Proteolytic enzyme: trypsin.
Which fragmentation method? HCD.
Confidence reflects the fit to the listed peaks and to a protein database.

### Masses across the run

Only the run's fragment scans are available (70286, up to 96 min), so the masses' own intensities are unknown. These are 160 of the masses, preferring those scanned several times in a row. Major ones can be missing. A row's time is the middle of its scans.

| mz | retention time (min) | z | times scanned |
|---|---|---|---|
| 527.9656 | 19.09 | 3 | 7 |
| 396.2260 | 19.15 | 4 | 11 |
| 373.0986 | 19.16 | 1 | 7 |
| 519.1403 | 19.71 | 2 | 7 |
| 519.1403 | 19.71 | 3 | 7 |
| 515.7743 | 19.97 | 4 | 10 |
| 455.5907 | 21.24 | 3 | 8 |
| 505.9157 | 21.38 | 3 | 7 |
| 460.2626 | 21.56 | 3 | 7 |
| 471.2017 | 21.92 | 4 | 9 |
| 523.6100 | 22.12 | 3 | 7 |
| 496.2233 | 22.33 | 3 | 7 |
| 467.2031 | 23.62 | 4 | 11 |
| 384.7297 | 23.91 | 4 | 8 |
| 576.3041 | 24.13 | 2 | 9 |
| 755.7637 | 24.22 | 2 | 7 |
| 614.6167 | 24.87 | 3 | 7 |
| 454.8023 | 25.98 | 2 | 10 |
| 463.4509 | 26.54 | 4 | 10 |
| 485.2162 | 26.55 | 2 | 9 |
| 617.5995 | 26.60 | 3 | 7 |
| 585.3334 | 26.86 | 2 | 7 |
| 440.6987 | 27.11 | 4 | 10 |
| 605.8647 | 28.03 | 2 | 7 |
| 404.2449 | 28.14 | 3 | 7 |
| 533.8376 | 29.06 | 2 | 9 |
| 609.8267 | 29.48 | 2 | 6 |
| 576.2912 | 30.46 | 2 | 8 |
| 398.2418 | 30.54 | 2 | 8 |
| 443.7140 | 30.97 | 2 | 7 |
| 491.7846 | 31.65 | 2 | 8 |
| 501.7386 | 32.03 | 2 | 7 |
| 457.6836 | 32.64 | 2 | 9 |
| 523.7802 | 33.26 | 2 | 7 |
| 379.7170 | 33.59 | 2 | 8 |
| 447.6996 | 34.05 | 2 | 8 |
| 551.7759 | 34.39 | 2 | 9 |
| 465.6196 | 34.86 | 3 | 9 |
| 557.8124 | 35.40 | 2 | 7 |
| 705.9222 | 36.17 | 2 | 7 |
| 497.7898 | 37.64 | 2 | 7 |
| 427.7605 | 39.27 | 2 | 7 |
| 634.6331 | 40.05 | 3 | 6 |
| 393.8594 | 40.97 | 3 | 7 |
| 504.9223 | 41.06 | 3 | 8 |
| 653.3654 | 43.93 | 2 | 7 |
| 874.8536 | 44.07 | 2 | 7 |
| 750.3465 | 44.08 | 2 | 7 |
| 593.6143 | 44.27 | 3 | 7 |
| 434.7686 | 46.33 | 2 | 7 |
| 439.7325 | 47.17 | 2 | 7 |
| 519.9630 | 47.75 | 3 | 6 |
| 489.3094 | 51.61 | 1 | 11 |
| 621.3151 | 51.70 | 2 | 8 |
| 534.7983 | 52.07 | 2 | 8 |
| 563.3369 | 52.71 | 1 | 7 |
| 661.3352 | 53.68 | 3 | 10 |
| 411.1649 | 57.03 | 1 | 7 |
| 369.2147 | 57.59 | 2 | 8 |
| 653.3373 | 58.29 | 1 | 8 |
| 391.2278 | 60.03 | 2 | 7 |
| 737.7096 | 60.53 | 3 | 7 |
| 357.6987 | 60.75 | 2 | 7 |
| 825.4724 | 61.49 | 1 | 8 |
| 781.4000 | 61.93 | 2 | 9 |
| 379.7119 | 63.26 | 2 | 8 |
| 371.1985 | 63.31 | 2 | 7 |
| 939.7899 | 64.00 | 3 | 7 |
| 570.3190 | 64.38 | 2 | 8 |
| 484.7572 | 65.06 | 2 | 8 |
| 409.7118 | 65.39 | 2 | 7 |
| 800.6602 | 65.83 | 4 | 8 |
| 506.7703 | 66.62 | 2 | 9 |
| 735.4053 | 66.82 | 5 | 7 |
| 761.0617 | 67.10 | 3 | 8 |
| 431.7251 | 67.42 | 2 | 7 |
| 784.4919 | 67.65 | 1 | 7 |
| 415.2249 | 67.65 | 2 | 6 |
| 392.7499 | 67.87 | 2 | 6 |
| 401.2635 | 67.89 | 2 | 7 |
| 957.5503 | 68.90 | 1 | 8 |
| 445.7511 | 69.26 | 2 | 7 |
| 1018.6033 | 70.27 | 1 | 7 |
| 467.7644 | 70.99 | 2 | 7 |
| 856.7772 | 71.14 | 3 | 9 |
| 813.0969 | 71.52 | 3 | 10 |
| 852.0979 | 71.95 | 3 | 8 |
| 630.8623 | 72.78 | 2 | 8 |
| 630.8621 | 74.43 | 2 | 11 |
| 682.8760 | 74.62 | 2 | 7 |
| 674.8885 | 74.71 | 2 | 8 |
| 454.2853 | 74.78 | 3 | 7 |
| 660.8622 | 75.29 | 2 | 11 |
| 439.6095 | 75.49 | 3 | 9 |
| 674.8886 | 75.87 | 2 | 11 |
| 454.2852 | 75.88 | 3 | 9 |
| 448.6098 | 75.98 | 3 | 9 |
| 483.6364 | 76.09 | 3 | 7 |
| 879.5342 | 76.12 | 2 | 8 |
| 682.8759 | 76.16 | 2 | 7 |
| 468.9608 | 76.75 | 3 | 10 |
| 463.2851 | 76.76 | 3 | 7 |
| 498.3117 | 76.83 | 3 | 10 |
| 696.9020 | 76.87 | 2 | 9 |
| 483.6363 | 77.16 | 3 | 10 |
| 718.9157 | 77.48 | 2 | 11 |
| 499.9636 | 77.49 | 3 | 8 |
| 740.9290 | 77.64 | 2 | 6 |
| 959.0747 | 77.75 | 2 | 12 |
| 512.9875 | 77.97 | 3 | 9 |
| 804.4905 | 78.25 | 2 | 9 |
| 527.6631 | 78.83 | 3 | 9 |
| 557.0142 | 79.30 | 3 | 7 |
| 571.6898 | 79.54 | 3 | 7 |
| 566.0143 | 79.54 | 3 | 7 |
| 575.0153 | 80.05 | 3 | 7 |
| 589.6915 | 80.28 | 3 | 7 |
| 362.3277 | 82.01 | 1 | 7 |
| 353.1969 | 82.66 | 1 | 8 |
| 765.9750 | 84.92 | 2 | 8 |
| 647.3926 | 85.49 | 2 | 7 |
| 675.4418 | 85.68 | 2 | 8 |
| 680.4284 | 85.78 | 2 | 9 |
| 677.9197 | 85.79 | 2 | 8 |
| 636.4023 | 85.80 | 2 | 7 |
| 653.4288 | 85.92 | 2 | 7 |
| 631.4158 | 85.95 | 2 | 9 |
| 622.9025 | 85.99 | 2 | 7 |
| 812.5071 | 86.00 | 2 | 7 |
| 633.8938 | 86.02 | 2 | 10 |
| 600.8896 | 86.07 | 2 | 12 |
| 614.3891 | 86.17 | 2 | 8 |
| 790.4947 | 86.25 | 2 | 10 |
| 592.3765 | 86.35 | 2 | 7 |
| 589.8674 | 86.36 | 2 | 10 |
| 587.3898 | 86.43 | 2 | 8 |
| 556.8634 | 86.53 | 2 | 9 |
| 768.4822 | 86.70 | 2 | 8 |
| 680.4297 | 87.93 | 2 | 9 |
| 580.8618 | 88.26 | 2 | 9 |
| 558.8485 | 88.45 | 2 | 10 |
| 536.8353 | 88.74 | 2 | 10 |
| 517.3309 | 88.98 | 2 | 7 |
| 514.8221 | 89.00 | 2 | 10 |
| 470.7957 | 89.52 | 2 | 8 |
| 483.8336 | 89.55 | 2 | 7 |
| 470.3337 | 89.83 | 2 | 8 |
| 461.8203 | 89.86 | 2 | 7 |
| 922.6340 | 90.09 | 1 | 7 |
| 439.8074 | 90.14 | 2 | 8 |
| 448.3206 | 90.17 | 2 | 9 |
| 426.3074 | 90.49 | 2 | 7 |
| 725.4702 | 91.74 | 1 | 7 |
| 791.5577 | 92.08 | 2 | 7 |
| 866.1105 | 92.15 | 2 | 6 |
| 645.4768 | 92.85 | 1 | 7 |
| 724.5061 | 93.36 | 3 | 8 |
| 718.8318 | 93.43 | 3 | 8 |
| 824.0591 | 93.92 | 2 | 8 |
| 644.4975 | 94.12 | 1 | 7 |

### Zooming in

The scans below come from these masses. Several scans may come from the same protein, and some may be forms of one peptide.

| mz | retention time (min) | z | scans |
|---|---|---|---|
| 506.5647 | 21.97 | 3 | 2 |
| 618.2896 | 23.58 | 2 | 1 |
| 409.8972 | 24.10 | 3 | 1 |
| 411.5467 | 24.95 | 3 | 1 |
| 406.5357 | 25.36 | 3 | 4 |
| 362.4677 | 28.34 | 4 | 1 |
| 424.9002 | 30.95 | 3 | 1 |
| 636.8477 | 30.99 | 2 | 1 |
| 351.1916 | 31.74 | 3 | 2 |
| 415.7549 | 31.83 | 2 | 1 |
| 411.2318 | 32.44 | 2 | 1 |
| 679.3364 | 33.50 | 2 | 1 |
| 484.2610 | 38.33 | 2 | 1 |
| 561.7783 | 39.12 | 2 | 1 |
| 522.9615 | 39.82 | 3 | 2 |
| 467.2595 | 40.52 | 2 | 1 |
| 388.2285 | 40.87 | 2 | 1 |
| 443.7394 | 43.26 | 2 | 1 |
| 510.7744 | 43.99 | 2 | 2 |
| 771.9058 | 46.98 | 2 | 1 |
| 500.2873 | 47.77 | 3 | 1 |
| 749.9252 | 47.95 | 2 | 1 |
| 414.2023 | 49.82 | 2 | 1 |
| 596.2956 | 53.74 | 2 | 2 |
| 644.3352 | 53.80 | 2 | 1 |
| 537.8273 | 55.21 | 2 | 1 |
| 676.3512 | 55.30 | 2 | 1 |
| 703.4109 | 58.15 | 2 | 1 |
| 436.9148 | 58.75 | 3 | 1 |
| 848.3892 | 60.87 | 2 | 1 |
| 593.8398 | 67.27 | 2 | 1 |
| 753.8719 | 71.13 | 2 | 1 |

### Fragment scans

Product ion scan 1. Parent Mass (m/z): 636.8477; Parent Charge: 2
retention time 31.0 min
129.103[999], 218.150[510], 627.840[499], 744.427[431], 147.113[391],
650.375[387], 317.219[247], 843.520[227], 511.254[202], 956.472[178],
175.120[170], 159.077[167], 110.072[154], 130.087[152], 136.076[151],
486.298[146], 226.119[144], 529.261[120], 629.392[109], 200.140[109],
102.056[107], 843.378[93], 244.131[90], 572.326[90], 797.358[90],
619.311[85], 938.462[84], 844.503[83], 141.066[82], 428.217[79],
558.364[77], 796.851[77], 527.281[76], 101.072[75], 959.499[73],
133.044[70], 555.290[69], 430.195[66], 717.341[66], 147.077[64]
Proposed peptides:
#1 EGDKVDAGAIVAK (99%)
Fragment matches: 102.056 is a1; 129.103 is y1-18; 130.087 is y1-17; 147.113 is y1; 159.077 is a2; 200.140 is y2-18; 218.150 is y2; 244.131 is int. DK; 317.219 is y3; 430.195 is b4; 486.298 is y10(2+); 511.254 is b5-18; 529.261 is b5; 558.364 is y6; 572.326 is y12(2+); 627.840 is precursor-18(2+); 629.392 is y7; 744.427 is y8; 843.378 is b9; 938.462 is b10-18; 956.472 is b10

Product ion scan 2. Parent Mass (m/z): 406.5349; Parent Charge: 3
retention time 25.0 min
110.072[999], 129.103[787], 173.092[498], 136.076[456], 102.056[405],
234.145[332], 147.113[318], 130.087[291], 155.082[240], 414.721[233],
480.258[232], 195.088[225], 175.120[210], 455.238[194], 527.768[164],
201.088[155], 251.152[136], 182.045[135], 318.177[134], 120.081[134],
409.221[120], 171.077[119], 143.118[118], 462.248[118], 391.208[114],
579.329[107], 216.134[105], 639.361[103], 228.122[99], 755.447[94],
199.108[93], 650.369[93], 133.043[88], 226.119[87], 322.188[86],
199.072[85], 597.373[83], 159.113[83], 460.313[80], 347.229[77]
Proposed peptides:
#1 AEDM[Oxidation]SAHLISK (99%)
Fragment matches: 102.056 is imm. E; 110.072 is imm. H; 129.103 is y1-18; 130.087 is y1-17; 147.113 is y1; 173.092 is a2; 201.088 is b2; 216.134 is y2-18; 234.145 is y2; 322.188 is int. AHL; 347.229 is y3; 409.221 is int. SAHL; 460.313 is y4; 597.373 is y5; 755.447 is y7

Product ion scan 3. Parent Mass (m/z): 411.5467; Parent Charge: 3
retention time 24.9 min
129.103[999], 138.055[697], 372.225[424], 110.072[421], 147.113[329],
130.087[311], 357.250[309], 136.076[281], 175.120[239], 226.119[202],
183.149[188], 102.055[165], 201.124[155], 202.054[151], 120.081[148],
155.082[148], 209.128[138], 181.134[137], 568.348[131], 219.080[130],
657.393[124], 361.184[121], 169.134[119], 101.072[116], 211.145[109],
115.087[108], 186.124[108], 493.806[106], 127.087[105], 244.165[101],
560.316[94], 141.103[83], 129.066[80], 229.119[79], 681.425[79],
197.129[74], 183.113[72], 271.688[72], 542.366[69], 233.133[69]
Proposed peptides:
#1 AM[Oxidation]LDEN[Deamidated]GKPIK (99%)
Fragment matches: 102.055 is imm. E; 129.103 is y1-18; 130.087 is y1-17; 147.113 is y1; 155.082 is b2-64; 219.080 is b2; 271.688 is y5(2+); 357.250 is y3; 542.366 is y5; 657.393 is y6

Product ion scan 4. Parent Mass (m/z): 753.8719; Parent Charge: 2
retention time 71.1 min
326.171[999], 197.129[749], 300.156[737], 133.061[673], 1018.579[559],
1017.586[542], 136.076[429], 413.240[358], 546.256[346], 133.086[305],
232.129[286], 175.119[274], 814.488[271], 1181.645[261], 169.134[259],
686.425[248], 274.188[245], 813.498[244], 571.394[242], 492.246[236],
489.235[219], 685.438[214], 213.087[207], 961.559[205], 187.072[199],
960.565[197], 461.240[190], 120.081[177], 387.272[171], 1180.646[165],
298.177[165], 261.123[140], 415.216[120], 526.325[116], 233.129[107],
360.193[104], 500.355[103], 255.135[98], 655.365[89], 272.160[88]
Proposed peptides:
#1 DALIIESADSPYVN (99%)
Fragment matches: 133.061 is y1; 136.076 is imm. Y; 187.072 is b2; 232.129 is y2; 272.160 is a3; 300.156 is b3; 360.193 is int. PYV; 413.240 is b4; 492.246 is y4; 526.325 is b5; 655.365 is b6

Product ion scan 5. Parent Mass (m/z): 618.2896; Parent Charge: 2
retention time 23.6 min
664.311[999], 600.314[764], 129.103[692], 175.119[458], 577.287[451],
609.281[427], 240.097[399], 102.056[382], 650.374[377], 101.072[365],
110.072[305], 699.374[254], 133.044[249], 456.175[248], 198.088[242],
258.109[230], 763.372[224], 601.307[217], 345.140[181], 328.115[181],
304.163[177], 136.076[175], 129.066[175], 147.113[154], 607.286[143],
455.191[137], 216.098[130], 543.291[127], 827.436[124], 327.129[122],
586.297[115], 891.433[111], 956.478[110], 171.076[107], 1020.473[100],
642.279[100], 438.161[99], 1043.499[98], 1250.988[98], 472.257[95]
Proposed peptides:
#1 QSEQVGGM[Oxidation]VER (99%)
Fragment matches: 101.072 is a1; 102.056 is imm. E; 175.119 is y1; 198.088 is b2-18; 216.098 is b2; 240.097 is int. EQ-18; 258.109 is int. EQ; 304.163 is y2; 327.129 is b3-18; 328.115 is b3-17; 345.140 is b3; 455.191 is b4-18; 456.175 is b4-17; 543.291 is y5-64; 607.286 is y5; 609.281 is precursor-18(2+); 664.311 is y6; 699.374 is y7-64; 763.372 is y7; 827.436 is y8-64; 891.433 is y8; 956.478 is y9-64; 1020.473 is y9

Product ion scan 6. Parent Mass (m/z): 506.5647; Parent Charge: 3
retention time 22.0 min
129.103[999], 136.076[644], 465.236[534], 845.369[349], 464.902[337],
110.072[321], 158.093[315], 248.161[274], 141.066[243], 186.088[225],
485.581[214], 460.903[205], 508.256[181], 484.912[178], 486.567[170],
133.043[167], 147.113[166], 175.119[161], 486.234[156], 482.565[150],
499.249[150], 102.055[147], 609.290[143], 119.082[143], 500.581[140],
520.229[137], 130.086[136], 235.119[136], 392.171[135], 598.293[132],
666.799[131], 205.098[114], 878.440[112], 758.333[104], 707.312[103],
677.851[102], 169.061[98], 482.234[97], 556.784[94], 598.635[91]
Proposed peptides:
#1 NADGTTLSTHQGC[Carbamidomethyl]R (99%)
Fragment matches: 110.072 is imm. H; 133.043 is imm. C(cam); 158.093 is a2; 169.061 is b2-17; 175.119 is y1; 186.088 is b2; 392.171 is y3; 520.229 is y4; 609.290 is y11(2+); 666.799 is y12(2+); 758.333 is y6; 845.369 is y7

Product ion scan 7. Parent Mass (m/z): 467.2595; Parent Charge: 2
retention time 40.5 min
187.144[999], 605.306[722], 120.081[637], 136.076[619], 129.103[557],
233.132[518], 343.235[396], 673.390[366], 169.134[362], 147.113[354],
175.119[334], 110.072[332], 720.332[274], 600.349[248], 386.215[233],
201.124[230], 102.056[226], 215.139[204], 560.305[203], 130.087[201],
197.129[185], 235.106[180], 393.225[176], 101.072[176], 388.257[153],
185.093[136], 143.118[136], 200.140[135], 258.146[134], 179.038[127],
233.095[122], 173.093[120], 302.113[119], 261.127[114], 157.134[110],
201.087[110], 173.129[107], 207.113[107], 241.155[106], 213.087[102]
Proposed peptides:
#1 M[Oxidation]ILGDAGLK (99%)
Fragment matches: 129.103 is y1-18; 130.087 is y1-17; 147.113 is y1; 197.129 is b2-64; 233.132 is a2; 261.127 is b2; 388.257 is y4; 560.305 is y6; 673.390 is y7

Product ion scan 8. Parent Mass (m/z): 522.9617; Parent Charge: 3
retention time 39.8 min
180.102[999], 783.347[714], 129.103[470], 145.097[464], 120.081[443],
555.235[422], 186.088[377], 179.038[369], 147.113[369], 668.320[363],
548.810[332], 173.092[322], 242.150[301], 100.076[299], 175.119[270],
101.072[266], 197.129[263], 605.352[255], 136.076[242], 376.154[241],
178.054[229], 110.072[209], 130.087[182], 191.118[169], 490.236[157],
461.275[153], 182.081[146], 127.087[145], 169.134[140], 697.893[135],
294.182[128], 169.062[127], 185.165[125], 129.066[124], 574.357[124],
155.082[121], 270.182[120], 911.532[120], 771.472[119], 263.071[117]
Proposed peptides:
#1 ATGQLGQSHLLSQVK (99%)
Fragment matches: 101.072 is imm. Q; 110.072 is imm. H; 129.103 is y1-18; 130.087 is y1-17; 145.097 is a2; 147.113 is y1; 155.082 is b2-18; 173.092 is b2; 461.275 is y4; 548.810 is y10(2+); 574.357 is y5; 605.352 is y11(2+); 697.893 is y13(2+); 911.532 is y8
Further peaks fit a co-eluting peptide: LM[Oxidation]DLGC[Carbamidomethyl]YR, 2+, precursor 522.24. Ions: 175.119 is y1; 376.154 is b3; 555.235 is y4; 668.320 is y5; 783.347 is y6

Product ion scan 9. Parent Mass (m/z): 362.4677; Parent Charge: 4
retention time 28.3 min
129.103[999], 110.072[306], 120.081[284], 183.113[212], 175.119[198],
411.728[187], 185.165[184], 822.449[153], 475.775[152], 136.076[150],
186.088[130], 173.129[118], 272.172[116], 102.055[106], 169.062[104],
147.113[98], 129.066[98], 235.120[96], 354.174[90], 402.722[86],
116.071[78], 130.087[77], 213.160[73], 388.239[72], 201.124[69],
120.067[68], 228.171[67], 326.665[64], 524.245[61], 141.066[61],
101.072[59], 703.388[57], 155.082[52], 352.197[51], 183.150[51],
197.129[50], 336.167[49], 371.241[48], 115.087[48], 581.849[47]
Proposed peptides:
#1 GQVLVKPGSVKPHT (99%)
Fragment matches: 101.072 is imm. Q; 102.055 is y1-18; 110.072 is imm. H; 120.067 is y1; 129.066 is y2(2+); 169.062 is b2-17; 186.088 is b2; 336.167 is y3-18; 354.174 is y3; 388.239 is y11(3+); 402.722 is y8-18(2+); 411.728 is y8(2+); 475.775 is y9(2+); 581.849 is y11(2+); 822.449 is y8

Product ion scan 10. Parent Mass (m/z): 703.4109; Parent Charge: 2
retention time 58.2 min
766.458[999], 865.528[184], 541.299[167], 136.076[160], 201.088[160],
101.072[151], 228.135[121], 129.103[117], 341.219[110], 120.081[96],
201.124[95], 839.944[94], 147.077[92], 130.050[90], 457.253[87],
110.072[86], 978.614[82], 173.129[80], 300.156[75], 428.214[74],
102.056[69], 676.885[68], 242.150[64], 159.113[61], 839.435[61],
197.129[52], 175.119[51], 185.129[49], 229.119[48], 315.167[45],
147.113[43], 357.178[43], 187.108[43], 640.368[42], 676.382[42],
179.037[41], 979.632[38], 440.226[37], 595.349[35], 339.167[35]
Proposed peptides:
#1 AEVQLVPVLPANR (99%)
Fragment matches: 101.072 is imm. Q; 102.056 is imm. E; 175.119 is y1; 197.129 is int. VP; 201.088 is b2; 201.124 is int. EV-28; 228.135 is int. VQ; 229.119 is int. EV; 242.150 is int. QL; 300.156 is b3; 339.167 is int. EVQ-18; 341.219 is int. VQL; 357.178 is int. EVQ; 428.214 is b4; 440.226 is y4-17; 457.253 is y4; 541.299 is b5; 640.368 is b6; 766.458 is y7; 865.528 is y8; 978.614 is y9

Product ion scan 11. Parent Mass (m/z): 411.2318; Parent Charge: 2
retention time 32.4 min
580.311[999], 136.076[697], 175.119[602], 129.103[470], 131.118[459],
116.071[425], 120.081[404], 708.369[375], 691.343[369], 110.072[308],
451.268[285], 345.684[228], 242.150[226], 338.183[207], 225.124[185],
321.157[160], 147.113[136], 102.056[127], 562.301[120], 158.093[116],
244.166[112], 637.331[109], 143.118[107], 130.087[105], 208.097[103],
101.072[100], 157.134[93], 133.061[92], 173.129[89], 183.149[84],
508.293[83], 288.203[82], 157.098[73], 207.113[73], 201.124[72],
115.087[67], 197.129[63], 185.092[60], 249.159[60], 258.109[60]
Proposed peptides:
#1 IAGEYLR (99%)
Fragment matches: 102.056 is imm. E; 136.076 is imm. Y; 157.134 is a2; 158.093 is y1-17; 175.119 is y1; 242.150 is b3; 258.109 is int. AGE; 288.203 is y2; 345.684 is y6-18(2+); 451.268 is y3; 562.301 is y4-18; 580.311 is y4; 637.331 is y5; 691.343 is y6-17; 708.369 is y6

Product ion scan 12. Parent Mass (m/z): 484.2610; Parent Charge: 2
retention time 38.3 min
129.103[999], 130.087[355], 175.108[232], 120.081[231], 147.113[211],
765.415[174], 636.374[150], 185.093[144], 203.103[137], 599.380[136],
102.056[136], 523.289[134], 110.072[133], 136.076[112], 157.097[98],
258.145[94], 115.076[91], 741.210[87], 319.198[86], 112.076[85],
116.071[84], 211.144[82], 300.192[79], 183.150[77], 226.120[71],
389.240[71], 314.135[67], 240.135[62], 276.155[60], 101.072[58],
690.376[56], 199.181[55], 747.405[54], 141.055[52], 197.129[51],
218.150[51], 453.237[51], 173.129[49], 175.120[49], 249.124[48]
Proposed peptides:
#1 TTELGFTAK (99%)
Fragment matches: 102.056 is imm. E; 120.081 is imm. F; 129.103 is y1-18; 130.087 is y1-17; 147.113 is y1; 175.108 is a2; 185.093 is b2-18; 203.103 is b2; 218.150 is y2; 249.124 is int. FT; 314.135 is b3-18; 319.198 is y3; 523.289 is y5; 636.374 is y6; 747.405 is y7-18; 765.415 is y7

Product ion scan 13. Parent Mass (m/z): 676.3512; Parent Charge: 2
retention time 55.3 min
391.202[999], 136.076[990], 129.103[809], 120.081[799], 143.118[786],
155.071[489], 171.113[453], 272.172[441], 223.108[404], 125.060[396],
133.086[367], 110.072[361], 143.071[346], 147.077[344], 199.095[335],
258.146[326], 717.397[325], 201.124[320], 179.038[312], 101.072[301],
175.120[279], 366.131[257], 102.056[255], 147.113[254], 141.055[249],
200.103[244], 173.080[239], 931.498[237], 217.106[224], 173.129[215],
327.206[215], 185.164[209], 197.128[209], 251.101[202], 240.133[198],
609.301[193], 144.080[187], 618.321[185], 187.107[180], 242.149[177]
Proposed peptides:
#1 GLSYDVVNLPM[Oxidation]K (99%)
Fragment matches: 129.103 is y1-18; 136.076 is imm. Y; 143.118 is a2; 147.113 is y1; 171.113 is b2; 240.133 is b3-18; 258.146 is b3; 327.206 is y3-64; 366.131 is int. SYD; 391.202 is y3; 717.397 is y6; 931.498 is y8

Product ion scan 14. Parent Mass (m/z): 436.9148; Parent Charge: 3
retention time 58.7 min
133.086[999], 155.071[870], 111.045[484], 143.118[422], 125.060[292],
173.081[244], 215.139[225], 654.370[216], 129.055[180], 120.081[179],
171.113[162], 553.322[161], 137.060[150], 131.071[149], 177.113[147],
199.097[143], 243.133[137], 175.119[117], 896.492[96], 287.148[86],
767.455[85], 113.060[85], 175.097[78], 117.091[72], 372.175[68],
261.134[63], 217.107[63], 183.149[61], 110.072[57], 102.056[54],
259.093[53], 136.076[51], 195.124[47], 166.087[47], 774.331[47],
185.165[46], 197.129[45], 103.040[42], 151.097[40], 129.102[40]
Proposed peptides:
#1 AVLEEITGALHR (99%)
Fragment matches: 102.056 is imm. E; 110.072 is imm. H; 143.118 is a2; 171.113 is b2; 175.119 is y1; 553.322 is y5; 654.370 is y6; 767.455 is y7; 896.492 is y8

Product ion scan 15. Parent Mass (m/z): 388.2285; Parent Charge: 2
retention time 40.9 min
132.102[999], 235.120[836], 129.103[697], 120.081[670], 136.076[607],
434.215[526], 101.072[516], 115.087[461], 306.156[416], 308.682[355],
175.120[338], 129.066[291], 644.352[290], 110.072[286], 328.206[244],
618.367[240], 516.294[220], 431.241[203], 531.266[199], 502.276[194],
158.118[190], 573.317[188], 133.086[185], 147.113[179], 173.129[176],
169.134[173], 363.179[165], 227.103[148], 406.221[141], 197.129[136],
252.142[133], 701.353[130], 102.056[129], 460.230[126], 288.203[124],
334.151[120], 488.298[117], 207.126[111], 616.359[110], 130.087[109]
Proposed peptides:
#1 GAPHAPLL (98%)
Fragment matches: 101.072 is a2; 110.072 is imm. H; 129.066 is b2; 132.102 is y1; 306.156 is int. APH; 363.179 is b4; 406.221 is a5; 434.215 is b5; 516.294 is int. PHAPL; 531.266 is b6; 616.359 is a7; 644.352 is b7

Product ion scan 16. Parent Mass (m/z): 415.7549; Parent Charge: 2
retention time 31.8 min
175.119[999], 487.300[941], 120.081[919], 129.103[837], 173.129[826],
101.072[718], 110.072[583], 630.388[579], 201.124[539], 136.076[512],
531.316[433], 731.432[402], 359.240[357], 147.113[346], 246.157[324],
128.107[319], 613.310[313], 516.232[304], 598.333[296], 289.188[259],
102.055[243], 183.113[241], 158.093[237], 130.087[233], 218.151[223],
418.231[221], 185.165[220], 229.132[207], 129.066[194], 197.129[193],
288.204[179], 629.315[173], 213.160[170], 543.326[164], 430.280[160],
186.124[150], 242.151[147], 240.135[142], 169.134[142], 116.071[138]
Proposed peptides:
#1 VTVLEAAK (99%)
Fragment matches: 102.055 is imm. E; 129.103 is y1-18; 130.087 is y1-17; 147.113 is y1; 173.129 is a2; 183.113 is b2-18; 201.124 is b2; 218.151 is y2; 289.188 is y3; 418.231 is y4; 531.316 is y5; 630.388 is y6; 731.432 is y7

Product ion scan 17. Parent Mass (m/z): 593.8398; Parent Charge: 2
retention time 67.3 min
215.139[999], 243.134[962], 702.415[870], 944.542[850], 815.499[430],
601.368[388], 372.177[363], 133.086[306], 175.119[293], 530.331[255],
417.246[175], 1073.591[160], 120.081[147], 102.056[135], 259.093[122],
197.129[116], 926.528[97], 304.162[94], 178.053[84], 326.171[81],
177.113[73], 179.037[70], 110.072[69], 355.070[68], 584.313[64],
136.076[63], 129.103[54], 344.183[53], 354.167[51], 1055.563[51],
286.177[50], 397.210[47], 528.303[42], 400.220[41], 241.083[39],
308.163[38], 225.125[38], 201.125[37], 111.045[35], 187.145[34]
Proposed peptides:
#1 LEELTALLER (99%)
Fragment matches: 102.056 is imm. E; 175.119 is y1; 215.139 is a2; 225.125 is b2-18; 241.083 is int. EE-18; 243.134 is b2; 259.093 is int. EE; 286.177 is int. LTA; 304.162 is y2; 344.183 is a3; 354.167 is b3-18; 372.177 is b3; 400.220 is y3-17; 417.246 is y3; 530.331 is y4; 601.368 is y5; 702.415 is y6; 815.499 is y7; 926.528 is y8-18; 944.542 is y8; 1073.591 is y9

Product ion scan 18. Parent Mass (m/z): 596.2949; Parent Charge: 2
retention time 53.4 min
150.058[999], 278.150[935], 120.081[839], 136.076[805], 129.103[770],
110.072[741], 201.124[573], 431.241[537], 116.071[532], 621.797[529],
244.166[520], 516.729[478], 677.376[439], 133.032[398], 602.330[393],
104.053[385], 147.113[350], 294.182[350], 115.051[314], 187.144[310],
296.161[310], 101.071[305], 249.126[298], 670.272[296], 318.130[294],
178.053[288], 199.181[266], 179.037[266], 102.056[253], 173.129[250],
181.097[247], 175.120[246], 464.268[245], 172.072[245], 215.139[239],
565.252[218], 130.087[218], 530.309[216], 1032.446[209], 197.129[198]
Proposed peptides:
#1 GGGDDLFVHFK (99%)
Fragment matches: 110.072 is imm. H; 115.051 is b2; 120.081 is imm. F; 129.103 is y1-18; 130.087 is y1-17; 147.113 is y1; 172.072 is b3; 294.182 is y2; 431.241 is y3; 530.309 is y4; 677.376 is y5

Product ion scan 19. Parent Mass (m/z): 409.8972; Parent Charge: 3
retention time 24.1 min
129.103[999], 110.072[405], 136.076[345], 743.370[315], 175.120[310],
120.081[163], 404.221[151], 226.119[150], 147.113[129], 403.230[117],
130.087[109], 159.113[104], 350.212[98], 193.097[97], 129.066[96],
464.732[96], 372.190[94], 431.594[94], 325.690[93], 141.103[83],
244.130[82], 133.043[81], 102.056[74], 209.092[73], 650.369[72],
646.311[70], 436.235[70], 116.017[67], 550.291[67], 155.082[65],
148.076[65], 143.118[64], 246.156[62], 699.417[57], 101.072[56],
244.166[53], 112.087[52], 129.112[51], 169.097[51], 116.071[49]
Proposed peptides:
#1 KIDKPGADLDR (98%)
Fragment matches: 112.087 is imm. R-17; 129.112 is imm. R; 175.120 is y1; 226.119 is int. PGA; 372.190 is y7(2+); 403.230 is y3; 404.221 is precursor-17(3+); 436.235 is y8(2+); 550.291 is y10(2+); 646.311 is y6; 743.370 is y7

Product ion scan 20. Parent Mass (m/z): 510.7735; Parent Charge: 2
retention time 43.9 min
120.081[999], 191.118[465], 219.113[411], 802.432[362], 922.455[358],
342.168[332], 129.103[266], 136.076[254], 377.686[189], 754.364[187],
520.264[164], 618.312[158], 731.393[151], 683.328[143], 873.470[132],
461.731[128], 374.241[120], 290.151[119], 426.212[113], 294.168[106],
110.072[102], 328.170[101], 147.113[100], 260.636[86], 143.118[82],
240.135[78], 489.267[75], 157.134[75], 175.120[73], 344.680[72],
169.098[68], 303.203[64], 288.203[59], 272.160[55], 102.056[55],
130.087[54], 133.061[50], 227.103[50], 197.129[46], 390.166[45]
Proposed peptides:
#1 FAALEDAGVK (99%)
Fragment matches: 102.056 is imm. E; 120.081 is imm. F; 129.103 is y1-18; 130.087 is y1-17; 147.113 is y1; 191.118 is a2; 219.113 is b2; 290.151 is b3; 303.203 is y3; 374.241 is y4; 489.267 is y5; 618.312 is y6; 731.393 is y7; 802.432 is y8; 873.470 is y9

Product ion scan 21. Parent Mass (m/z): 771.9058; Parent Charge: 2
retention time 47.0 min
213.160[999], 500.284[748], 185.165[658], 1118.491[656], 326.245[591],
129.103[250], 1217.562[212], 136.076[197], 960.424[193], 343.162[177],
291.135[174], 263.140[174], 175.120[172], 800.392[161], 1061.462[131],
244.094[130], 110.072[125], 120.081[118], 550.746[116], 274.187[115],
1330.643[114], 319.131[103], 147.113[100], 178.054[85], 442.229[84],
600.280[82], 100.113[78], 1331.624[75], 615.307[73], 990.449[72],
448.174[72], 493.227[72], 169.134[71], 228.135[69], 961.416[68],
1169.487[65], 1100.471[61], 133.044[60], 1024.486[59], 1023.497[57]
Proposed peptides:
#1 VILVGTC[Carbamidomethyl]GQDPEVR (99%)
Fragment matches: 133.044 is imm. C(cam); 175.120 is y1; 185.165 is a2; 213.160 is b2; 244.094 is int. QD; 274.187 is y2; 326.245 is b3; 500.284 is y4; 550.746 is y10-18(2+); 600.280 is y11-18(2+); 615.307 is y5; 800.392 is y7; 960.424 is y8; 1061.462 is y9; 1118.491 is y10; 1217.562 is y11; 1330.643 is y12

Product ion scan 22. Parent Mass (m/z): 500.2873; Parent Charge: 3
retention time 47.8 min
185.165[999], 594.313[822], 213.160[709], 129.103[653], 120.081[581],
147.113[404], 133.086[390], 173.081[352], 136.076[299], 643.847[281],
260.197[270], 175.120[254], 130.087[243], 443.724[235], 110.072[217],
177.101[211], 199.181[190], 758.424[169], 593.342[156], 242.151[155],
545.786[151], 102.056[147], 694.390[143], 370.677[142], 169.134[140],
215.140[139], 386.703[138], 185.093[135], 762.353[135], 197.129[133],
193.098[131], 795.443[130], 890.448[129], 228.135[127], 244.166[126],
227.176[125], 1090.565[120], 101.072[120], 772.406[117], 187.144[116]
Proposed peptides:
#1 VIVPSLKDEEEIK (99%)
Fragment matches: 102.056 is imm. E; 129.103 is y1-18; 130.087 is y1-17; 147.113 is y1; 169.134 is int. VP-28; 185.093 is int. PS; 185.165 is a2; 197.129 is int. VP; 213.160 is b2; 260.197 is y2; 545.786 is y9(2+); 594.313 is y10(2+); 643.847 is y11(2+); 762.353 is y6; 890.448 is y7; 1090.565 is y9

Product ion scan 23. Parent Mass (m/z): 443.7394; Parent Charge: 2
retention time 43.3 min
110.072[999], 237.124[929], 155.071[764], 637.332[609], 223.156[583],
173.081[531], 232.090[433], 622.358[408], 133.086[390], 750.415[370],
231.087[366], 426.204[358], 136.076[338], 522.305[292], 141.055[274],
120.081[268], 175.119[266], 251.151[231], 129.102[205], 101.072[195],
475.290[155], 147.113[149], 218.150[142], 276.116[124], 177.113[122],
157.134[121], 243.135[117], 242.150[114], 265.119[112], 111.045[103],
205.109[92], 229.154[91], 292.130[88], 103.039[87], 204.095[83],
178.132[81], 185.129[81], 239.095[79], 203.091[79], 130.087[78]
Proposed peptides:
#1 TYFGSLAK (99%)
Fragment matches: 120.081 is imm. F; 129.102 is y1-18; 130.087 is y1-17; 136.076 is imm. Y; 147.113 is y1; 218.150 is y2; 237.124 is a2; 265.119 is b2; 292.130 is int. FGS; 475.290 is y5; 622.358 is y6

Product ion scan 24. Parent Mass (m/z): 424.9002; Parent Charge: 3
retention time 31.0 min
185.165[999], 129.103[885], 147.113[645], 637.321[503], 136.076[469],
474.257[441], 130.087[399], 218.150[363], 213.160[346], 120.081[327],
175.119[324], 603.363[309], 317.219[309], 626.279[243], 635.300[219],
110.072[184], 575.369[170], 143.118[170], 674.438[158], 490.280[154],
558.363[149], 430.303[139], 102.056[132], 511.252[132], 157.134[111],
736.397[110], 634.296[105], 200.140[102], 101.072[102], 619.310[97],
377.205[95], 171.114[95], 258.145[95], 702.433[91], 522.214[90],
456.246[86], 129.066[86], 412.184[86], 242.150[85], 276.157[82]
The same neutral mass as scan 1, at another charge and at about the same time. Shared peaks include scan 1's y1, y2, y3 and y6.
Proposed peptides:
#1 EGDKVDAGAIVAK (90%)
Fragment matches: 102.056 is a1; 129.103 is y1-18; 130.087 is y1-17; 147.113 is y1; 200.140 is y2-18; 218.150 is y2; 242.150 is int. GAI; 317.219 is y3; 412.184 is b4-18; 430.303 is y4; 511.252 is b5-18; 558.363 is y6; 626.279 is b6-18

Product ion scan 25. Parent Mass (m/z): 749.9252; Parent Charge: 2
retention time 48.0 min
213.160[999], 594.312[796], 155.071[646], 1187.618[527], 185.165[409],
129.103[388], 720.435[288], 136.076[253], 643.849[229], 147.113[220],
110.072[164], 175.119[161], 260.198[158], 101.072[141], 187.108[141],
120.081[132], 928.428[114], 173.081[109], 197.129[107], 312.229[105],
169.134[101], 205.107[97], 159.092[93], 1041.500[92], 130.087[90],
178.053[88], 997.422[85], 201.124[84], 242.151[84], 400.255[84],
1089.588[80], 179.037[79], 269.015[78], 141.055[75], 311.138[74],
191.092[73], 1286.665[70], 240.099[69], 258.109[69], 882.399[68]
The same neutral mass as scan 22, in a different charge state and at about the same time. Recurring here: that scan's b2, y1, y2, y10(2+) and y11(2+).
Proposed peptides:
#1 VIVPSLKDEEEIK (80%)
#2 another sequence or form (20%)
Fragment matches: 129.103 is y1-18; 130.087 is y1-17; 147.113 is y1; 169.134 is int. VP-28; 185.165 is a2; 197.129 is int. VP; 201.124 is int. SL; 213.160 is b2; 260.198 is y2; 312.229 is b3; 594.312 is y10(2+); 643.849 is y11(2+); 1187.618 is y10

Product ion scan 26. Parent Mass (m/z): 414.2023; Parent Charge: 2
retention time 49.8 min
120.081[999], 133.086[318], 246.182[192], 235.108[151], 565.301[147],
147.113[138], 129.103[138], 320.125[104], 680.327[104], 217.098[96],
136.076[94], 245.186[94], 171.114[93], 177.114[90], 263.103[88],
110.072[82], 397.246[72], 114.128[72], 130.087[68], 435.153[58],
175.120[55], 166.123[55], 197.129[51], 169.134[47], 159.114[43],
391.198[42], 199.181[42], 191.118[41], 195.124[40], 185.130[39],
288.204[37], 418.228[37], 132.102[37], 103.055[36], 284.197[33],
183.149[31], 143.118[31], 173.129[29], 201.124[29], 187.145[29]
Proposed peptides:
#1 FDFGDVK (99%)
Fragment matches: 120.081 is imm. F; 129.103 is y1-18; 130.087 is y1-17; 147.113 is y1; 235.108 is a2; 246.182 is y2; 263.103 is b2; 320.125 is int. DFG; 418.228 is y4; 435.153 is int. DFGD; 565.301 is y5; 680.327 is y6

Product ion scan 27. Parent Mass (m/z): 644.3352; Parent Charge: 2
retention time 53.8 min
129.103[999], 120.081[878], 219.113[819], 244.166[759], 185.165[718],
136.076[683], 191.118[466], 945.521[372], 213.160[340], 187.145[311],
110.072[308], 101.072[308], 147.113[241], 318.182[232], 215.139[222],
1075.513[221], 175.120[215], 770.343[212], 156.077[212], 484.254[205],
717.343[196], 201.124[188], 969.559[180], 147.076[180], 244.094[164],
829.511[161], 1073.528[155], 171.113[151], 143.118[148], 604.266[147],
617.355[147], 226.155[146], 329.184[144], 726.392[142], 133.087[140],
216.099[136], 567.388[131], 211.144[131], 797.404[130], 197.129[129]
Proposed peptides:
#1 TLNELLADDAGR (90%)
Fragment matches: 175.120 is y1; 187.145 is a2; 197.129 is b2-18; 215.139 is b2; 329.184 is b3; 604.266 is y6; 717.343 is y7; 1073.528 is y10

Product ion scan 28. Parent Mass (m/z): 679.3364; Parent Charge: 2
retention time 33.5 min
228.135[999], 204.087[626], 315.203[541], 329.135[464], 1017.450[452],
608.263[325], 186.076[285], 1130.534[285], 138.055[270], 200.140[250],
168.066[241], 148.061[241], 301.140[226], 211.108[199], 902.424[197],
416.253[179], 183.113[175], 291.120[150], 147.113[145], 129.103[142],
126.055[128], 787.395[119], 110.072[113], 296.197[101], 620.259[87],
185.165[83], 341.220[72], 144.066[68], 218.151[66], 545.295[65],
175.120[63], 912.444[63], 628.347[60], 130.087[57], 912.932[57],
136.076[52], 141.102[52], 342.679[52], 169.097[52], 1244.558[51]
Proposed peptides:
#1 LNIDDNQETPAK (99%)
Fragment matches: 129.103 is y1-18; 130.087 is y1-17; 141.102 is int. PA-28; 147.113 is y1; 169.097 is int. PA; 200.140 is a2; 211.108 is b2-17; 218.151 is y2; 228.135 is b2; 315.203 is y3; 341.220 is b3; 416.253 is y4; 545.295 is y5; 787.395 is y7; 902.424 is y8; 1017.450 is y9; 1130.534 is y10

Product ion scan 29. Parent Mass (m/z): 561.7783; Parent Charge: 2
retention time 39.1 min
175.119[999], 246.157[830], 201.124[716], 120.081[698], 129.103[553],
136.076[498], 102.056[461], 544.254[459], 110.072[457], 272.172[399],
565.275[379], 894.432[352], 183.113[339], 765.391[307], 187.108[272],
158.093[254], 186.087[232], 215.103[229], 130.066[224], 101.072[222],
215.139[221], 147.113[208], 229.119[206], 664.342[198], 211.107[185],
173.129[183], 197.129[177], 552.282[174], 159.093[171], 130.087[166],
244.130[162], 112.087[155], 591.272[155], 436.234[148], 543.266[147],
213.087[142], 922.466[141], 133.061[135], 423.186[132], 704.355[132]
Proposed peptides:
#1 EVETVEFNR (99%)
Fragment matches: 102.056 is a1; 112.087 is imm. R-17; 120.081 is imm. F; 158.093 is y1-17; 175.119 is y1; 201.124 is a2; 211.107 is b2-18; 229.119 is b2; 436.234 is y3; 565.275 is y4; 664.342 is y5; 765.391 is y6; 894.432 is y7

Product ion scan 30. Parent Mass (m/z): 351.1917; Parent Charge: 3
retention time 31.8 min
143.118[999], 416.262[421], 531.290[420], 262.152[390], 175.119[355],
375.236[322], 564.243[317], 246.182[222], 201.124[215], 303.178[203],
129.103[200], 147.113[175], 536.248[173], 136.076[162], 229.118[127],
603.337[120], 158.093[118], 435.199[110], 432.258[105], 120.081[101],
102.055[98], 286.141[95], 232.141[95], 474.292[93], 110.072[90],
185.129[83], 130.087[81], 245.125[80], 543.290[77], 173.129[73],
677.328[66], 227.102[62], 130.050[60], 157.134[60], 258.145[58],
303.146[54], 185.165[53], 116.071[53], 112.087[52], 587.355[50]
Proposed peptides:
#1 YRDELISR (99%)
Fragment matches: 102.055 is imm. E; 112.087 is imm. R-17; 136.076 is imm. Y; 158.093 is y1-17; 175.119 is y1; 245.125 is y2-17; 262.152 is y2; 303.146 is b2-17; 375.236 is y3; 435.199 is b3; 536.248 is a4; 564.243 is b4; 677.328 is b5

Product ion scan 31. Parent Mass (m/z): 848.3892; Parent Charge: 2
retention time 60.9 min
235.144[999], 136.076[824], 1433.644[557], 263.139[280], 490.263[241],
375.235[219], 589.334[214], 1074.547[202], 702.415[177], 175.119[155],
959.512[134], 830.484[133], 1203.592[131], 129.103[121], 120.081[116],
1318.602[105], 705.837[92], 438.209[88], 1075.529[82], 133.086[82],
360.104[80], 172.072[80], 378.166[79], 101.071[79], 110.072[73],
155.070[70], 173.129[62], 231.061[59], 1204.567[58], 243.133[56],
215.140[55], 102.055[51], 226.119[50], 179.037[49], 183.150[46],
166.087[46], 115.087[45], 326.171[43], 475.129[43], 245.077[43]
Proposed peptides:
#1 YVDDEDEQLVDSLR (99%)
Fragment matches: 101.071 is imm. Q; 102.055 is imm. E; 136.076 is imm. Y; 175.119 is y1; 231.061 is int. DD; 235.144 is a2; 245.077 is int. DE; 263.139 is b2; 360.104 is int. DDE; 375.235 is y3; 378.166 is b3; 475.129 is int. DDED; 490.263 is y4; 589.334 is y5; 702.415 is y6; 830.484 is y7; 959.512 is y8; 1074.547 is y9; 1203.592 is y10; 1318.602 is y11; 1433.644 is y12

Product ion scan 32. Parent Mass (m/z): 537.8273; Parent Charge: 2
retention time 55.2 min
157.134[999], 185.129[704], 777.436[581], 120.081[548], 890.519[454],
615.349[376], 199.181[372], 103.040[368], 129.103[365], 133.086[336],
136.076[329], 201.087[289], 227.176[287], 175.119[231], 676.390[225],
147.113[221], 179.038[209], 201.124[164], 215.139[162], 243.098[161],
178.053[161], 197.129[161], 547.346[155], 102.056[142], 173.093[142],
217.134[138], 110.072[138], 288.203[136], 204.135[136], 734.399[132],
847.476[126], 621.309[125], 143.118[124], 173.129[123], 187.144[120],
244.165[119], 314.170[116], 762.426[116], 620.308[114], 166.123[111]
Proposed peptides:
#1 ALLTELSTVK (99%)
Fragment matches: 102.056 is imm. E; 129.103 is y1-18; 147.113 is y1; 157.134 is a2; 185.129 is b2; 547.346 is y5; 676.390 is y6; 777.436 is y7; 890.519 is y8

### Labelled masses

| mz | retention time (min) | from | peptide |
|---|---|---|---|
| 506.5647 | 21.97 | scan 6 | NADGTTLSTHQGC[Carbamidomethyl]R |
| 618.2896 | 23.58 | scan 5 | QSEQVGGM[Oxidation]VER |
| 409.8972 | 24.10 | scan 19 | KIDKPGADLDR |
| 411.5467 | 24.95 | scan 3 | AM[Oxidation]LDEN[Deamidated]GKPIK |
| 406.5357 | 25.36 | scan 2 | AEDM[Oxidation]SAHLISK |
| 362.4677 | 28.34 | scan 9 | GQVLVKPGSVKPHT |
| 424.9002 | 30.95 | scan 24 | EGDKVDAGAIVAK |
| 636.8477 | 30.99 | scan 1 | EGDKVDAGAIVAK |
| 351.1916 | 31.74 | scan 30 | YRDELISR |
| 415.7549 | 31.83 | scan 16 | VTVLEAAK |
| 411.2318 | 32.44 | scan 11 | IAGEYLR |
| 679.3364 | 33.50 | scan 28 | LNIDDNQETPAK |
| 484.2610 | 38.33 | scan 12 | TTELGFTAK |
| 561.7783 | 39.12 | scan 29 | EVETVEFNR |
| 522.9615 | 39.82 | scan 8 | ATGQLGQSHLLSQVK |
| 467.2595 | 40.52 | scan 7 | M[Oxidation]ILGDAGLK |
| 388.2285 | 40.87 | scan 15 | GAPHAPLL |
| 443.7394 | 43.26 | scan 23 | TYFGSLAK |
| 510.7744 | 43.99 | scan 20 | FAALEDAGVK |
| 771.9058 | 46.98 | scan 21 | VILVGTC[Carbamidomethyl]GQDPEVR |
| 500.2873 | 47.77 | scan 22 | VIVPSLKDEEEIK |
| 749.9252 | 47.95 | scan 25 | VIVPSLKDEEEIK (uncertain) |
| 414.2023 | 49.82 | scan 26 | FDFGDVK |
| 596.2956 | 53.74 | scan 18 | GGGDDLFVHFK |
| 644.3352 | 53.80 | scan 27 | TLNELLADDAGR |
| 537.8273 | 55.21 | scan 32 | ALLTELSTVK |
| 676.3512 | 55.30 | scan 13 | GLSYDVVNLPM[Oxidation]K |
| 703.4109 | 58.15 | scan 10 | AEVQLVPVLPANR |
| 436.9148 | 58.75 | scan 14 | AVLEEITGALHR |
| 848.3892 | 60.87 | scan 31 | YVDDEDEQLVDSLR |
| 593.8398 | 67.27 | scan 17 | LEELTALLER |
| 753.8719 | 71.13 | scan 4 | DALIIESADSPYVN |